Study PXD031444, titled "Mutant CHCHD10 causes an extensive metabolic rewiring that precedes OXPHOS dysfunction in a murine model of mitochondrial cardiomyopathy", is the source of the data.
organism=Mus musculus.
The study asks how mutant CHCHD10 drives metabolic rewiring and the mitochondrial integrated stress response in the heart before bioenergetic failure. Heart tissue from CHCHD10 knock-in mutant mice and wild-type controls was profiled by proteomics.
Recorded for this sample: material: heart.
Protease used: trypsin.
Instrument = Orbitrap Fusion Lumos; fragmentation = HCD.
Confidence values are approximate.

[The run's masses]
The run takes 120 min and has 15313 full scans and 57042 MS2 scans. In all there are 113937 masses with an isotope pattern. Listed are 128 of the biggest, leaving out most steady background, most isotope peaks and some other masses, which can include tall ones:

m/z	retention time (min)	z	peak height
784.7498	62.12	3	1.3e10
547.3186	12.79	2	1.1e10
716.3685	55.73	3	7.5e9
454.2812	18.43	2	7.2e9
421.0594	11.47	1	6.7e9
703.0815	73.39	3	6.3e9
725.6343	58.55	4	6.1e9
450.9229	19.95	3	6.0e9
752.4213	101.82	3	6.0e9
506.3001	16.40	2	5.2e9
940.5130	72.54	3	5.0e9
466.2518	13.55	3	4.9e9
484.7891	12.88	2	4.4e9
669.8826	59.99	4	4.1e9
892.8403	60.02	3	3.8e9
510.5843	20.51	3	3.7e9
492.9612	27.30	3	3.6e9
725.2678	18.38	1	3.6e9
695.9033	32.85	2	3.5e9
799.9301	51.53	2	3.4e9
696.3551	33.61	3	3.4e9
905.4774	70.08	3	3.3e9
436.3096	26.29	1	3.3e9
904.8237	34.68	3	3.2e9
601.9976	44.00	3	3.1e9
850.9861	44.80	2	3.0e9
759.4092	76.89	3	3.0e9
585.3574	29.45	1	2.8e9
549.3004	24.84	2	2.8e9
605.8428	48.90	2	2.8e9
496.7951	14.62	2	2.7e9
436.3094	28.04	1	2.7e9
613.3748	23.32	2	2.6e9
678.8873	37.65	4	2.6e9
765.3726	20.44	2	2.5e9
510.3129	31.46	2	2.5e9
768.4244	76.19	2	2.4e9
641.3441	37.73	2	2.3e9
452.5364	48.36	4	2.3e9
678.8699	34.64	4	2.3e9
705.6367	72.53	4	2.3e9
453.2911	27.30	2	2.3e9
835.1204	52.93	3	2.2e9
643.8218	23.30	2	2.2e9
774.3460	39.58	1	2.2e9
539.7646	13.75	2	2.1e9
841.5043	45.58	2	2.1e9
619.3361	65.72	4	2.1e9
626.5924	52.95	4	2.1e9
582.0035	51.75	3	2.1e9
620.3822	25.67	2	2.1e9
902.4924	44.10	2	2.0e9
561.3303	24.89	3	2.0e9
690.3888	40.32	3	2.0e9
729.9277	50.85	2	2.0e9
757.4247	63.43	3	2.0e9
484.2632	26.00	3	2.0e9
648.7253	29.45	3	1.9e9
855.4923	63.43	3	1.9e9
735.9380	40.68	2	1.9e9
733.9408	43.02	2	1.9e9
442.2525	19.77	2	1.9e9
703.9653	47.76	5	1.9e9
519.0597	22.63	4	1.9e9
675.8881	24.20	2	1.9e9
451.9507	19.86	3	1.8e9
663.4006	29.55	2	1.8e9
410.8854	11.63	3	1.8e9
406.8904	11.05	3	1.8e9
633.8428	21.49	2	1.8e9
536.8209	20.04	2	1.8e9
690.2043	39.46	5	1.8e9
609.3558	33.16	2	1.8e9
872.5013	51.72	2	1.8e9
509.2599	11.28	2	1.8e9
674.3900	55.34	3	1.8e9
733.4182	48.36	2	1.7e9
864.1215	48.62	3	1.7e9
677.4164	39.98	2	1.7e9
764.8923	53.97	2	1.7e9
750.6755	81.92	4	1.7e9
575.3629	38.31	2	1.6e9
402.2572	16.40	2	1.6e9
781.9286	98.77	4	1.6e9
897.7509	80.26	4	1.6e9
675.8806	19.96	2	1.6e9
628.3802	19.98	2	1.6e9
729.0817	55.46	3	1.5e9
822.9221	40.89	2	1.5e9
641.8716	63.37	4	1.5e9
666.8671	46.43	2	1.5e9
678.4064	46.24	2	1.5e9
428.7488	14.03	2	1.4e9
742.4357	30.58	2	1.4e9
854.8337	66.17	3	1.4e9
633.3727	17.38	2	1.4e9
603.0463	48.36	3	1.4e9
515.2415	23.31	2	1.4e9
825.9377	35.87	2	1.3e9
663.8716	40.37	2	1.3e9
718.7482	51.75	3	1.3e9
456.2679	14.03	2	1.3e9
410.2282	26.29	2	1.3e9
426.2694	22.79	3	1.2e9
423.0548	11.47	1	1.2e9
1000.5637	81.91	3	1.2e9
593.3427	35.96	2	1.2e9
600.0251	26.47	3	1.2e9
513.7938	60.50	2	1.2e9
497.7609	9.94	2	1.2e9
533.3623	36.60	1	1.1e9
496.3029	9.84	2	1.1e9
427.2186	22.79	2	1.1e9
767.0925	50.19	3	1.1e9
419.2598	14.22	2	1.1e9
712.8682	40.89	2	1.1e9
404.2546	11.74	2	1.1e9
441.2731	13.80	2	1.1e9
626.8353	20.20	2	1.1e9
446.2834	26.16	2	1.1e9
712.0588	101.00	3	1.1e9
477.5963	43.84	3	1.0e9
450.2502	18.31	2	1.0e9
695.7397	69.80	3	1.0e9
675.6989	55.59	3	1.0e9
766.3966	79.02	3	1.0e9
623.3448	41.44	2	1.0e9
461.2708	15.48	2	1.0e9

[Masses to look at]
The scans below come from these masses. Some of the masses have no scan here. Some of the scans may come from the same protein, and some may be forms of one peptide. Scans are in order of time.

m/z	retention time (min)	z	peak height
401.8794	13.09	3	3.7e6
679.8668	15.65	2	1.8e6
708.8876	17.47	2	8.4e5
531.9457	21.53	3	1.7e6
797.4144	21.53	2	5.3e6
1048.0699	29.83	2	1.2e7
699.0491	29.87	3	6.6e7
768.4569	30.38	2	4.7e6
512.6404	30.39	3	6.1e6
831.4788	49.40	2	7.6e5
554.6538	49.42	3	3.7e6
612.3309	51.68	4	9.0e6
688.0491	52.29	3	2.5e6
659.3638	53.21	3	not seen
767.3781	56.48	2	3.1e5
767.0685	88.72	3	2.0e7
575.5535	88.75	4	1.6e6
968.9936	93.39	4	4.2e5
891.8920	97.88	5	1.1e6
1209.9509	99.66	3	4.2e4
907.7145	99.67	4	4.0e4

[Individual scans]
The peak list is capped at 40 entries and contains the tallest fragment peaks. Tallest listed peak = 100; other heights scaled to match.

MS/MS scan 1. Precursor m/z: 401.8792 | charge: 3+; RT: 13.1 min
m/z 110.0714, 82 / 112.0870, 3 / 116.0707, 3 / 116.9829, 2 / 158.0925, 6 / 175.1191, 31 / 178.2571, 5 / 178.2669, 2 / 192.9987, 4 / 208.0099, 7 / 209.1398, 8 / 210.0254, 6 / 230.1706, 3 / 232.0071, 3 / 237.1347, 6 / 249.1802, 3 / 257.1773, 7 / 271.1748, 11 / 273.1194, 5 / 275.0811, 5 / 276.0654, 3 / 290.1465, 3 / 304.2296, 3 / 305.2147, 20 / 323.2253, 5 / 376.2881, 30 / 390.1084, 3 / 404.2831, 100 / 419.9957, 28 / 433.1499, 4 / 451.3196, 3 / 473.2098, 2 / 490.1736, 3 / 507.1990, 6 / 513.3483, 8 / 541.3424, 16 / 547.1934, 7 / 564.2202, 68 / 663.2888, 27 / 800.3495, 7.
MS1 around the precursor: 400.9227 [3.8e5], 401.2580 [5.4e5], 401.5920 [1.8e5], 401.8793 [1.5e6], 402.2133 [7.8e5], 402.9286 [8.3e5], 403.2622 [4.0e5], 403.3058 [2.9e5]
Peptide call: [TMTpro]-VHVGGC[Carbamidomethyl]DR, very strong
Protein: Thioredoxin reductase 3 (Txnrd3, Q99MD6)
Fragment matches: 110.07 [imm H], 112.09 [imm R-NH3], 158.09 [y1-NH3], 175.12 [y1], 209.14 [int(HV-CO)], 237.13 [int(HV)], 271.17 [b2²⁺], 273.12 [y2-NH3], 275.08 [int(GGC[Carbamidomethyl])], 276.07 [int(C[Carbamidomethyl]D)], 290.15 [y2], 305.21 [cleaved tag], 376.29 [a1], 390.11 [int(GGC[Carbamidomethyl]D)], 404.28 [b1], 433.15 [y3-NH3], 490.17 [y4-NH3], 507.20 [y4], 513.35 [a2], 541.34 [b2], 547.19 [y5-NH3], 564.22 [y5], 663.29 [y6], 800.35 [y7]

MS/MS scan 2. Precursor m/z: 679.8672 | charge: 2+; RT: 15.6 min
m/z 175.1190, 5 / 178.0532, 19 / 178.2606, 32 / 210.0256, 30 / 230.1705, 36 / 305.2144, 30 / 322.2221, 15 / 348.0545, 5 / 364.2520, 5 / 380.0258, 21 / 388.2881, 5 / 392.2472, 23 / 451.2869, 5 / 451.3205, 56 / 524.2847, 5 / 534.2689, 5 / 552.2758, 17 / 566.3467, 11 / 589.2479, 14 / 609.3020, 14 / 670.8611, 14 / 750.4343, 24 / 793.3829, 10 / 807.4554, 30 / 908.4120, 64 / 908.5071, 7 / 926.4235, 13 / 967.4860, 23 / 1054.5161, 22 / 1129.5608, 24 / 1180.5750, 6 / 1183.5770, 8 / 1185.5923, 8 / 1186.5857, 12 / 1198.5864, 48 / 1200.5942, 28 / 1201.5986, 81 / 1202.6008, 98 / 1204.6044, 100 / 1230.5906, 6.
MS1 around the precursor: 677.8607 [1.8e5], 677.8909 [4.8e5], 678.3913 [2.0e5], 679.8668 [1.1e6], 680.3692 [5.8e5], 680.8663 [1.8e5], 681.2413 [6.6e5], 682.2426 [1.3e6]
Peptide call: [TMTpro]-SC[Carbamidomethyl]GPSDK[TMTpro], very strong
Protein: Vitamin K-dependent protein Z (Proz, Q9CQW3)
Fragment matches: 305.21 [cleaved tag], 364.25 [a1], 392.25 [b1], 451.32 [y1], 524.28 [a2], 534.27 [b2-H2O], 552.28 [b2], 566.35 [y2], 609.30 [b3], 670.86 [parent-H2O²⁺], 750.43 [y4], 793.38 [b5], 807.46 [y5], 908.41 [b6], 967.49 [y6]

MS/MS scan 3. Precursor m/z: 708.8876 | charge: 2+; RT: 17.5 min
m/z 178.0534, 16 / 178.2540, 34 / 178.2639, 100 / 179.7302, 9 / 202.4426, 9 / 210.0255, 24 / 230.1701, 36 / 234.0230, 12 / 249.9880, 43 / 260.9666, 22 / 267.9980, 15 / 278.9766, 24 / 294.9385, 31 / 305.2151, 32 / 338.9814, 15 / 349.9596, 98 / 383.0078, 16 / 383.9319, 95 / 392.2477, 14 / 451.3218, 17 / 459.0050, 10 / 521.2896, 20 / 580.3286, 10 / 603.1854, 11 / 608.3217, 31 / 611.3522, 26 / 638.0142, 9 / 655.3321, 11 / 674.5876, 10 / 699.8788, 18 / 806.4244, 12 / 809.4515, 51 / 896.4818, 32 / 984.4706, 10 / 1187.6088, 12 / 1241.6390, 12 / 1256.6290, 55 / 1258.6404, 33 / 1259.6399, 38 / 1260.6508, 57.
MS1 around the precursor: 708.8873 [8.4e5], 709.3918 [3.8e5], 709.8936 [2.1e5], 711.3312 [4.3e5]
Peptide call: [TMTpro]-SESPTC[Carbamidomethyl]K[TMTpro], very strong
Protein: FXYD domain-containing ion transport regulator 7 (Fxyd7, P59648)
Fragment matches: 305.22 [cleaved tag], 392.25 [b1], 451.32 [y1], 521.29 [b2], 580.33 [a3], 608.32 [b3], 611.35 [y2], 699.88 [parent-H2O²⁺], 806.42 [b5], 809.45 [y4], 896.48 [y5]

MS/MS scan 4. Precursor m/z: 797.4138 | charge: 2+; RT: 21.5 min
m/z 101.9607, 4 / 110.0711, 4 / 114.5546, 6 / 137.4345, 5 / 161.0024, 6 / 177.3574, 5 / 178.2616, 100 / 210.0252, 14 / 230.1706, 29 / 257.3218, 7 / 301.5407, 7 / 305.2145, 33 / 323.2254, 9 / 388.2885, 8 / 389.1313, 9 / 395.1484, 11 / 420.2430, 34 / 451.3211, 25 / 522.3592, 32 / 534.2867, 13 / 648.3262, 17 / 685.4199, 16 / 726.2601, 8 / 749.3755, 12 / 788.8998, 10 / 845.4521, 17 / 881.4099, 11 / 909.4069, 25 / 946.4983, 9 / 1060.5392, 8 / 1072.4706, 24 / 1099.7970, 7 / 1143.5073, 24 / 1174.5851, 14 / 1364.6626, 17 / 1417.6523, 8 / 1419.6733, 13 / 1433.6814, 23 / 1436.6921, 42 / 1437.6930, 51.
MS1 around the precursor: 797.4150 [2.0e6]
Peptide call: [TMTpro]-DNNTC[Carbamidomethyl]YAK[TMTpro], very strong
Protein: Thioredoxin reductase 3 (Txnrd3, Q99MD6)
Fragment matches: 305.21 [cleaved tag], 420.24 [b1], 451.32 [y1], 522.36 [y2], 534.29 [b2], 648.33 [b3], 685.42 [y3], 749.38 [b4], 788.90 [parent-NH3²⁺], 845.45 [y4], 881.41 [a5], 909.41 [b5], 946.50 [y5], 1060.54 [y6], 1072.47 [b6], 1143.51 [b7], 1174.59 [y7]

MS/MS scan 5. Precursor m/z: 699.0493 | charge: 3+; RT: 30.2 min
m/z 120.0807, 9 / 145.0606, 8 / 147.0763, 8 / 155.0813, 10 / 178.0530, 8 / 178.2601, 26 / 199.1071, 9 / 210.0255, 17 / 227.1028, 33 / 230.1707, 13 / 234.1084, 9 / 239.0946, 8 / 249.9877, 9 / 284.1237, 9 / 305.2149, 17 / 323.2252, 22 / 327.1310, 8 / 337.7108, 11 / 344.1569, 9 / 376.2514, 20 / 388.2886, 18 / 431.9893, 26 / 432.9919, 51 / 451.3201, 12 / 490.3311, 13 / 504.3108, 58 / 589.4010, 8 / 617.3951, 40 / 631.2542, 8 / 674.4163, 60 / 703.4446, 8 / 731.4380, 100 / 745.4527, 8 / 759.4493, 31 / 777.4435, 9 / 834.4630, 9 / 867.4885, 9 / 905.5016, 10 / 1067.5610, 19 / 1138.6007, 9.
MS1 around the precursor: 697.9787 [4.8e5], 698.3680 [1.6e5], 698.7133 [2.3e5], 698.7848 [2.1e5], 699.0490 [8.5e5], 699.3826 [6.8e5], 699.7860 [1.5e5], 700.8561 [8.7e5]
Peptide call: [TMTpro]-AQIGGPEAGK[TMTpro]SEQSGA, very strong
Protein: Heat shock protein beta-1 (Hspb1, P14602)
Fragment matches: 145.06 [int(SG)], 147.08 [y2], 155.08 [int(GP)], 199.11 [int(PE-CO)], 227.10 [int(PE)], 234.11 [y3], 284.12 [int(GPE)], 305.21 [cleaved tag], 344.16 [y4-H2O], 376.25 [b1], 490.33 [int(GK[TMTpro])], 504.31 [b2], 589.40 [a3], 617.40 [b3], 674.42 [b4], 703.44 [a5], 731.44 [b5], 759.45 [b10²⁺], 777.44 [int(K[TMTpro]SEQ)], 867.49 [b12²⁺], 1067.56 [y8], 1138.60 [y9]

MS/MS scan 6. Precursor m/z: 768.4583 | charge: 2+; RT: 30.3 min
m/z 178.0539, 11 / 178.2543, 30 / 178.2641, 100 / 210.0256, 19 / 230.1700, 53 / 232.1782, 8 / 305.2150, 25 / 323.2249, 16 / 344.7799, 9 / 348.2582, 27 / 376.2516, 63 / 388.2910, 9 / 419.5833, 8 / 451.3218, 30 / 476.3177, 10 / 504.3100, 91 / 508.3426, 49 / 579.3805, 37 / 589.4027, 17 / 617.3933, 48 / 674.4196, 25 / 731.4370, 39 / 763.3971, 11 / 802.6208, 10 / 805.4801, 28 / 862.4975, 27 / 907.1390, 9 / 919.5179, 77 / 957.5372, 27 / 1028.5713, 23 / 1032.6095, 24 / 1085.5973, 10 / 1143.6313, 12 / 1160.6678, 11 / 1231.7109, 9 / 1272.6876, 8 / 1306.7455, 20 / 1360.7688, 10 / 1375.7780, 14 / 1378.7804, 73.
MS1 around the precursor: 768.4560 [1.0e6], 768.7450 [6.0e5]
Compared with scan 5, the neutral mass is about 559.22 Da lighter. Recurring here: that scan's b1, b2, b3, b4 and b5. Shifted by that mass: that scan's y8 to 508.34 (y2 here), y9 to 579.38 (y3 here).
Peptide call: [TMTpro]-AQIGGPEAGK[TMTpro], very strong
Protein: Heat shock protein beta-1 (Hspb1, P14602)
Fragment matches: 305.22 [cleaved tag], 348.26 [a1], 376.25 [b1], 451.32 [y1], 476.32 [a2], 504.31 [b2], 508.34 [y2], 579.38 [y3], 589.40 [a3], 617.39 [b3], 674.42 [b4], 731.44 [b5], 805.48 [y5], 862.50 [y6], 919.52 [y7], 957.54 [b7], 1028.57 [b8], 1032.61 [y8], 1085.60 [b9], 1143.63 [y9-NH3], 1160.67 [y9]

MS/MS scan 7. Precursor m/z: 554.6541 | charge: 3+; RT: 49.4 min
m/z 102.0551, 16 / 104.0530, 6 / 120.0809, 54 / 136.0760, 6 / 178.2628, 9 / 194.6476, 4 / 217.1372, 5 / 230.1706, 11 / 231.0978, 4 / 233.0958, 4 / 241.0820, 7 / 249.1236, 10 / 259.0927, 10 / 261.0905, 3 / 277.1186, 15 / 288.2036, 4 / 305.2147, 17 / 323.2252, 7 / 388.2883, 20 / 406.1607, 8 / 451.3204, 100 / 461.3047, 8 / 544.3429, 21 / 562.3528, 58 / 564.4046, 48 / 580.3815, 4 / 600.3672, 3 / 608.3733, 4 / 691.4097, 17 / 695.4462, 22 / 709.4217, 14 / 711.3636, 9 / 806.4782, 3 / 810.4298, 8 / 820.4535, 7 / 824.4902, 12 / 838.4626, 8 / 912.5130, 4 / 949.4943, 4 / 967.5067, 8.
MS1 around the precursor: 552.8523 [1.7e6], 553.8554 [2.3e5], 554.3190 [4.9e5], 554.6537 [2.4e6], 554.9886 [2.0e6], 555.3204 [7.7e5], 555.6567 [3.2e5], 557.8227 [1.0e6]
Peptide call: EK[TMTpro]FEEMIK[TMTpro], very strong
Protein: T-complex protein 1 subunit epsilon (Cct5, P80316)
Fragment matches: 102.06 [a1], 104.05 [imm M], 120.08 [imm F], 231.10 [int(EE-CO)], 233.10 [int(EM-CO)], 241.08 [int(EE-H2O)], 249.12 [int(FE-CO)], 259.09 [int(EE)], 261.09 [int(EM)], 277.12 [int(FE)], 305.21 [cleaved tag], 406.16 [int(FEE)], 451.32 [y1], 544.34 [b2-H2O], 562.35 [b2], 564.40 [y2], 580.38 [int(K[TMTpro]F)], 691.41 [b3-H2O], 695.45 [y3], 709.42 [b3], 806.48 [y4-H2O], 820.45 [b4-H2O], 824.49 [y4], 838.46 [b4], 949.49 [b5-H2O], 967.51 [b5]

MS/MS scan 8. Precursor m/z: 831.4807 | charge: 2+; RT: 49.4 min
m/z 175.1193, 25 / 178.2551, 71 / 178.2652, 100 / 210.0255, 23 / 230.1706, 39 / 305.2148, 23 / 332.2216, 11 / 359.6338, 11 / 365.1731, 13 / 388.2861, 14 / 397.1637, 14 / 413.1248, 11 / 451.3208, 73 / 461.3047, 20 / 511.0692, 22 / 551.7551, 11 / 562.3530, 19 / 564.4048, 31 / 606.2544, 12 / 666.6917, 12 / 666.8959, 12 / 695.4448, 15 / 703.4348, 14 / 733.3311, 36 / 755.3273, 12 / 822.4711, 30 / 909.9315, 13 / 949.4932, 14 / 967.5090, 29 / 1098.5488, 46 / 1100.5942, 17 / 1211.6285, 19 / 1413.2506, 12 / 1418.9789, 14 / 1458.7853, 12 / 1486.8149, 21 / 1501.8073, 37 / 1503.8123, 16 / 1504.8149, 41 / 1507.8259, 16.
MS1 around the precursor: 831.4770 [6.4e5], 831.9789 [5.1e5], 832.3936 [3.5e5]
The same neutral mass as scan 7, in a different charge state and at about the same time. Recurring here: scan 7's b2, b5, y1, y2 and y3.
Peptide call: EK[TMTpro]FEEMIK[TMTpro], strong
Protein: T-complex protein 1 subunit epsilon (Cct5, P80316)
Fragment matches: 305.21 [cleaved tag], 451.32 [y1], 562.35 [b2], 564.40 [y2], 695.44 [y3], 822.47 [parent-H2O²⁺], 949.49 [b5-H2O], 967.51 [b5], 1098.55 [b6], 1100.59 [y6], 1211.63 [b7]

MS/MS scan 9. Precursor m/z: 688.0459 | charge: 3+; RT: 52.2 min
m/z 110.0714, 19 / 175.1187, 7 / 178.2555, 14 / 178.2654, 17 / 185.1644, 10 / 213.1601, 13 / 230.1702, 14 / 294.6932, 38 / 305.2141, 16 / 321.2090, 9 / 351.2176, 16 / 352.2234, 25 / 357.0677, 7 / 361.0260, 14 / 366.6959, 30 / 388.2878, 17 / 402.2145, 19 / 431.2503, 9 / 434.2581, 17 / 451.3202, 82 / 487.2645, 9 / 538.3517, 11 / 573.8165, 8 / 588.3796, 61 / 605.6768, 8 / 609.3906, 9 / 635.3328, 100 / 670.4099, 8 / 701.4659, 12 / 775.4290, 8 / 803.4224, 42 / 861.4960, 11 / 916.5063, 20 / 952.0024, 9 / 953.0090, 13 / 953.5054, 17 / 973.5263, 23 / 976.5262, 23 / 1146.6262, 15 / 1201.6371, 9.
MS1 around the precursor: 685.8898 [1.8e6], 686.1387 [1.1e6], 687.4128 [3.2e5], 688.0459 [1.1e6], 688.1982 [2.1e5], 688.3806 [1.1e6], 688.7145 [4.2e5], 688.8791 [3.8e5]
Peptide call: [TMTpro]-ESNPALGIDC[Carbamidomethyl]LHK[TMTpro], very strong
Protein: T-complex protein 1 subunit epsilon (Cct5, P80316)
Fragment matches: 110.07 [imm H], 294.69 [y2²⁺], 305.21 [cleaved tag], 431.25 [y4²⁺], 434.26 [b1], 451.32 [y1], 573.82 [y7²⁺], 588.38 [y2], 635.33 [b3], 701.47 [y3], 775.43 [a5], 803.42 [b5], 861.50 [y4], 916.51 [b6], 973.53 [b7], 976.53 [y5], 1146.63 [y7], 1201.64 [b9]

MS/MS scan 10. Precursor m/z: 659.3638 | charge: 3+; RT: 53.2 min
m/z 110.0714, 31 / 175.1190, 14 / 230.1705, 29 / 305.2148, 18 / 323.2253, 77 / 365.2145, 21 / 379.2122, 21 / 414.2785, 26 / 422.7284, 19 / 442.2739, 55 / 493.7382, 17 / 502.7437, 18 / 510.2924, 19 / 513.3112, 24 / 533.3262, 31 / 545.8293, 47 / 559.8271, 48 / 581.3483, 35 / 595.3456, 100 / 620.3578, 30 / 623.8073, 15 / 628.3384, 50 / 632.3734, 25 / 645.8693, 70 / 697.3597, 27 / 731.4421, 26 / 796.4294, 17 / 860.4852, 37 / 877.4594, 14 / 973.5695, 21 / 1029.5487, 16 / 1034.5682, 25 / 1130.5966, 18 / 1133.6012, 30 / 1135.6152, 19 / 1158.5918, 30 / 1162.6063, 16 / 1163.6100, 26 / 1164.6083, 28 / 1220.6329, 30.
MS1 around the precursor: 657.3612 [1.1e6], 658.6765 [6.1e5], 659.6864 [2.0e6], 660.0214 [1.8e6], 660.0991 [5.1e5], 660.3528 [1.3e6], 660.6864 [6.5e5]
Peptide call: none found
Seems to contain ions of: [TMTpro]-LDSHSC[Carbamidomethyl]LEVTAATLR/3 at m/z 659.69, with 175.12 [y1], 533.33 [b2], 620.36 [b3], 632.37 [y6], 731.44 [y7], 860.49 [y8], 973.57 [y9], 1133.60 [y10], 1220.63 [y11]

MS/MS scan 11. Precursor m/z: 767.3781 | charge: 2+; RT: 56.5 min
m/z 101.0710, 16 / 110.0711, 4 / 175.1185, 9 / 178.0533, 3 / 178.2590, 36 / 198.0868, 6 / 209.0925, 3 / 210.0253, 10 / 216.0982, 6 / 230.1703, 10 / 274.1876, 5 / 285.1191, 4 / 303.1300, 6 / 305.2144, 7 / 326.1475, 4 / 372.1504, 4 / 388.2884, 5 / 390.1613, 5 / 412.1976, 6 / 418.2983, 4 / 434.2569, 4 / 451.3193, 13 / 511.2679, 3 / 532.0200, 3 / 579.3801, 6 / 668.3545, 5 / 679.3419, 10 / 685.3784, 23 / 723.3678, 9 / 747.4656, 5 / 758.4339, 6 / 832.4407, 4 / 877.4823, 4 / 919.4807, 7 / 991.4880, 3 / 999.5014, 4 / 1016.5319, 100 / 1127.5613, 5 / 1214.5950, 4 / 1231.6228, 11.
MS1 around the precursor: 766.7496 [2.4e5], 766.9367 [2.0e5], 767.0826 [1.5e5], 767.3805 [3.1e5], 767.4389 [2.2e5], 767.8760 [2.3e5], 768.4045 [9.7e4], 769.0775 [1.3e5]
Peptide call: SSQSQPSFPWQVR, very strong
Protein: Vitamin K-dependent protein Z (Proz, Q9CQW3)
Fragment matches: 101.07 [imm Q], 175.12 [y1], 198.09 [int(SQ-H2O)], 216.10 [int(SQ)], 274.19 [y2], 285.12 [b3-H2O], 303.13 [b3], 372.15 [b4-H2O], 390.16 [b4], 412.20 [int(PWQ)], 511.27 [int(PWQV)], 668.35 [y5-NH3], 685.38 [y5], 832.44 [y6], 919.48 [y7], 999.50 [y8-NH3], 1016.53 [y8], 1127.56 [y9-NH3], 1214.60 [y10-NH3], 1231.62 [y10]

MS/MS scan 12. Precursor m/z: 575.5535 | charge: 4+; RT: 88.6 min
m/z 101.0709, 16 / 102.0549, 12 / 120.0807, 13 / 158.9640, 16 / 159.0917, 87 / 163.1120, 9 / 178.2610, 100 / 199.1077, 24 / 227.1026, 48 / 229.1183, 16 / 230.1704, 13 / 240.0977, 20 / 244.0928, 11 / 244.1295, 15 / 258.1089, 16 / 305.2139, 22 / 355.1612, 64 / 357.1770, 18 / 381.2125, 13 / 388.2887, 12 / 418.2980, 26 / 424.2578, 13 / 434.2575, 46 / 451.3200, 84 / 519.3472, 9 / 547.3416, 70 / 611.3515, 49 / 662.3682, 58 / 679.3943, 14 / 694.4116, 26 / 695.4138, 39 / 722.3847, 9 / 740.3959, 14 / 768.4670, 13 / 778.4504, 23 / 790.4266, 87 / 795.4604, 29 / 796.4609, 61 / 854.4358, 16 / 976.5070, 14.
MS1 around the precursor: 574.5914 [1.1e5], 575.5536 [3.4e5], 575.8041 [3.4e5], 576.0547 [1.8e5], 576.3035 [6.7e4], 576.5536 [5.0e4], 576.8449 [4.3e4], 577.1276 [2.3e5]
Peptide call: [TMTpro]-ELDQWVEQLNEC[Carbamidomethyl]K[TMTpro], very strong
Protein: Serine/threonine-protein phosphatase 2A catalytic subunit beta isoform (Ppp2cb, P62715)
Fragment matches: 101.07 [imm Q], 102.05 [imm E], 159.09 [imm W], 229.12 [int(LD)], 240.10 [int(EQ-H2O)], 244.09 [int(DQ)], 258.11 [int(EQ)], 305.21 [cleaved tag], 357.18 [int(LDQ)], 434.26 [b1], 451.32 [y1], 519.35 [a2], 547.34 [b2], 611.35 [y2], 662.37 [b3], 722.38 [y3-H2O], 740.40 [y3], 790.43 [b4], 854.44 [y4], 976.51 [b5]

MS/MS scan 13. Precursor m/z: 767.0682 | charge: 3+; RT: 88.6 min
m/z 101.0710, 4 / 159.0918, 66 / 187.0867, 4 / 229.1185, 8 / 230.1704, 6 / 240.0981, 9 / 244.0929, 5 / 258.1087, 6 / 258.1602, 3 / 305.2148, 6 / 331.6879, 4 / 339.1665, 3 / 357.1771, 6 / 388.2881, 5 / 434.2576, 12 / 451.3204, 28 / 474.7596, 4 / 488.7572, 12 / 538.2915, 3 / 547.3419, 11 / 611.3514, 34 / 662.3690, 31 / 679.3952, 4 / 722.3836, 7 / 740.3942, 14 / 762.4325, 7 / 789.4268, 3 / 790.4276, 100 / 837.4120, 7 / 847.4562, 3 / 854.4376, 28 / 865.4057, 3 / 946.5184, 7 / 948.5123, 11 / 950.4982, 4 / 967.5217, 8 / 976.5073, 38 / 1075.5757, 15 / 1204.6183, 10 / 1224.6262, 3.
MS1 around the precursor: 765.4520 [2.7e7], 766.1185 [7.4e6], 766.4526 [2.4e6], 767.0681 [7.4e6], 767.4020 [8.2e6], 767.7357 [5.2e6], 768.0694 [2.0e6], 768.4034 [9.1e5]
The same neutral mass as scan 12, at another charge and at about the same time. Recurring here: that scan's b2, b3, b4, b5, y1, y2, y3 and y4.
Peptide call: [TMTpro]-ELDQWVEQLNEC[Carbamidomethyl]K[TMTpro], very strong
Protein: Serine/threonine-protein phosphatase 2A catalytic subunit beta isoform (Ppp2cb, P62715)
Fragment matches: 101.07 [imm Q], 159.09 [imm W], 229.12 [int(LD)], 240.10 [int(EQ-H2O)], 244.09 [int(DQ)], 258.11 [int(EQ)], 305.21 [cleaved tag], 357.18 [int(LDQ)], 434.26 [b1], 451.32 [y1], 547.34 [b2], 611.35 [y2], 662.37 [b3], 722.38 [y3-H2O], 740.39 [y3], 762.43 [a4], 790.43 [b4], 837.41 [y4-NH3], 854.44 [y4], 948.51 [a5], 950.50 [y5-NH3], 967.52 [y5], 976.51 [b5], 1075.58 [b6], 1204.62 [b7], 1224.63 [y7]

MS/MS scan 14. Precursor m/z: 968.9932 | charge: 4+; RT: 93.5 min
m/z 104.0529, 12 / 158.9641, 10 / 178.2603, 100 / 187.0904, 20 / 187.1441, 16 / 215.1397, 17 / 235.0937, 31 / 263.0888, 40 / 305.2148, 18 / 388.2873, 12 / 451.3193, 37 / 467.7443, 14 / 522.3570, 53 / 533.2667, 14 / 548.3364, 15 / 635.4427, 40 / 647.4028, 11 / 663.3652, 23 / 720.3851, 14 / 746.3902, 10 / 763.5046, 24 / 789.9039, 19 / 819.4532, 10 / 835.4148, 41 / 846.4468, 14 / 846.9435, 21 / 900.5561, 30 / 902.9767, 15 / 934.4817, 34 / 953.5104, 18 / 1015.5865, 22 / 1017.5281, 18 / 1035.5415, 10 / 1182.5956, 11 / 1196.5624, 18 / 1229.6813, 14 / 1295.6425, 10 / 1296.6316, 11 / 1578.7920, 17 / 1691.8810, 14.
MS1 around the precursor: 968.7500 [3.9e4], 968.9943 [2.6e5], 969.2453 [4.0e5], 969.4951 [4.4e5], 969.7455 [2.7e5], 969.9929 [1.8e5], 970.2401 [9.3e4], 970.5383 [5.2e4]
Peptide call: MMVDK[TMTpro]DGDVTITNDGATILSMMDVDHQIAK[TMTpro], very strong
Protein: T-complex protein 1 subunit epsilon (Cct5, P80316)
Fragment matches: 104.05 [imm M], 187.14 [int(TI-CO)], 215.14 [int(TI)], 235.09 [a2], 263.09 [b2], 305.21 [cleaved tag], 451.32 [y1], 522.36 [y2], 548.34 [int(DK[TMTpro])], 635.44 [y3], 647.40 [int(VDK[TMTpro])], 663.37 [int(DK[TMTpro]D)], 720.39 [int(DK[TMTpro]DG)], 746.39 [y10²⁺], 763.50 [y4], 789.90 [y11²⁺], 846.45 [y12²⁺], 846.94 [y12²⁺+i], 900.56 [y5], 902.98 [y13²⁺], 953.51 [y14²⁺], 1015.59 [y6], 1017.53 [y16²⁺], 1182.60 [y19²⁺], 1196.56 [b8], 1229.68 [y8], 1295.64 [b9], 1578.79 [y11], 1691.88 [y12]

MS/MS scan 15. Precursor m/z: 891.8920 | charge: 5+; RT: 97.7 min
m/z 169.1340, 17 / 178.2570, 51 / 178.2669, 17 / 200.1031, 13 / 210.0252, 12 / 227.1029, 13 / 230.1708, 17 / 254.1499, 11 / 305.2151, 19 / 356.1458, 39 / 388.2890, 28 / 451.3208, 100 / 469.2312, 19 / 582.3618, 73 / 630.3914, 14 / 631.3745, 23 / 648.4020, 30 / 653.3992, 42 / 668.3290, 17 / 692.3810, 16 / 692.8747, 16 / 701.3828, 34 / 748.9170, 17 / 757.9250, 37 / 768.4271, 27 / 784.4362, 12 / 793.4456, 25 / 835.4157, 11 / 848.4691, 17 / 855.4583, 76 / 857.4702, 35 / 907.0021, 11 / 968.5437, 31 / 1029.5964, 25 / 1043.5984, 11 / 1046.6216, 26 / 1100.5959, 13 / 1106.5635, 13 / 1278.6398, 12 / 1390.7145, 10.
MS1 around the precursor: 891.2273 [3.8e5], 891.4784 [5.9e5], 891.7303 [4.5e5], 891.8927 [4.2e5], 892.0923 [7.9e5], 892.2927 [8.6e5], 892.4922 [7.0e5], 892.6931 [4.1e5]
Peptide call: none found

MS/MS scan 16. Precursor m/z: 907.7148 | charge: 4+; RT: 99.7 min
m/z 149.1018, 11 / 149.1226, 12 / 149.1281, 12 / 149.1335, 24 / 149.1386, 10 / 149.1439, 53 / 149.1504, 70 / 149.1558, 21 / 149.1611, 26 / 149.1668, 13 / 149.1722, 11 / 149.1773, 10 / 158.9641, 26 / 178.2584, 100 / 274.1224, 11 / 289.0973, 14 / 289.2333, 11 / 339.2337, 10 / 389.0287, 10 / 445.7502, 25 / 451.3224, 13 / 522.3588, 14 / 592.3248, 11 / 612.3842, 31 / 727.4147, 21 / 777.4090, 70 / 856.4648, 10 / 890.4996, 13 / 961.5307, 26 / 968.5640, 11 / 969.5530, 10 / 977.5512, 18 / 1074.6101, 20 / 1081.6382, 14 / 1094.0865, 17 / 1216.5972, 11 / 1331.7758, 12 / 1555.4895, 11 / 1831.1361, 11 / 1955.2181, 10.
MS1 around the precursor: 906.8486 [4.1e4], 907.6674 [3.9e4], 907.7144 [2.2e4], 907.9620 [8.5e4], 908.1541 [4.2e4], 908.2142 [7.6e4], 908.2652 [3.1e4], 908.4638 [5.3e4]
Peptide call: [TMTpro]-ETGANLAIC[Carbamidomethyl]QWGFDDEANHLLLQN[Deamidated]GLPAVR, strong
Protein: T-complex protein 1 subunit epsilon (Cct5, P80316)
Fragment matches: 592.32 [b3], 612.38 [y6], 727.41 [y7], 777.41 [b5], 890.50 [b6], 961.53 [b7], 968.56 [y9], 1074.61 [b8], 1081.64 [y10], 1331.78 [y12]

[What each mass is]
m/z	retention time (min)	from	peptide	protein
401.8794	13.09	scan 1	[TMTpro]-VHVGGC[Carbamidomethyl]DR	Txnrd3
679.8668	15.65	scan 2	[TMTpro]-SC[Carbamidomethyl]GPSDK[TMTpro]	Proz
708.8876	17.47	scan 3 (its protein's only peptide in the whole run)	[TMTpro]-SESPTC[Carbamidomethyl]K[TMTpro]	Fxyd7 (rests on one peptide)
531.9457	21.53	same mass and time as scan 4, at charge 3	[TMTpro]-DNNTC[Carbamidomethyl]YAK[TMTpro]	Txnrd3
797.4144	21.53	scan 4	[TMTpro]-DNNTC[Carbamidomethyl]YAK[TMTpro]	Txnrd3
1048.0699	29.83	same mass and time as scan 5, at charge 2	[TMTpro]-AQIGGPEAGK[TMTpro]SEQSGA	Hspb1
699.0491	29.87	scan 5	[TMTpro]-AQIGGPEAGK[TMTpro]SEQSGA	Hspb1
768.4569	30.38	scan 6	[TMTpro]-AQIGGPEAGK[TMTpro]	Hspb1
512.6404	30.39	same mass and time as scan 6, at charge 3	[TMTpro]-AQIGGPEAGK[TMTpro]	Hspb1
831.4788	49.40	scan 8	EK[TMTpro]FEEMIK[TMTpro]	Cct5
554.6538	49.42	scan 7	EK[TMTpro]FEEMIK[TMTpro]	Cct5
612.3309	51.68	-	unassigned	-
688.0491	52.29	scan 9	[TMTpro]-ESNPALGIDC[Carbamidomethyl]LHK[TMTpro]	Cct5
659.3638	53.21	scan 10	unassigned	-
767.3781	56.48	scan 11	SSQSQPSFPWQVR	Proz
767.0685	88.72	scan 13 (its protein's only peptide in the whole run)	[TMTpro]-ELDQWVEQLNEC[Carbamidomethyl]K[TMTpro]	Ppp2cb (rests on one peptide)
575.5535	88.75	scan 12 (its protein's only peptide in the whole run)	[TMTpro]-ELDQWVEQLNEC[Carbamidomethyl]K[TMTpro]	Ppp2cb (rests on one peptide)
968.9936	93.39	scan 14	MMVDK[TMTpro]DGDVTITNDGATILSMMDVDHQIAK[TMTpro]	Cct5
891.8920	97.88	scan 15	unassigned	-
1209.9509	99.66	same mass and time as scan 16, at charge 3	[TMTpro]-ETGANLAIC[Carbamidomethyl]QWGFDDEANHLLLQN[Deamidated]GLPAVR	Cct5
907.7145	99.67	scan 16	[TMTpro]-ETGANLAIC[Carbamidomethyl]QWGFDDEANHLLLQN[Deamidated]GLPAVR	Cct5

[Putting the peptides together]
- Scans 1 and 4: 2 peptides of Thioredoxin reductase 3 (Txnrd3, Q99MD6). These scans cover residues 137-144 and 570-577 of its 652 residues.
- Scans 2 and 11: 2 peptides of Vitamin K-dependent protein Z (Proz, Q9CQW3). These scans cover residues 164-170 and 186-198 of its 399 residues.
- Scans 5 and 6: 2 peptides of Heat shock protein beta-1 (Hspb1, P14602). These scans cover residues 193-208 of its 209 residues.
- Scans 7, 8, 9, 14 and 16: 4 peptides of T-complex protein 1 subunit epsilon (Cct5, P80316). These scans cover residues 60-89, 283-290, 294-323 and 484-496 of its 541 residues.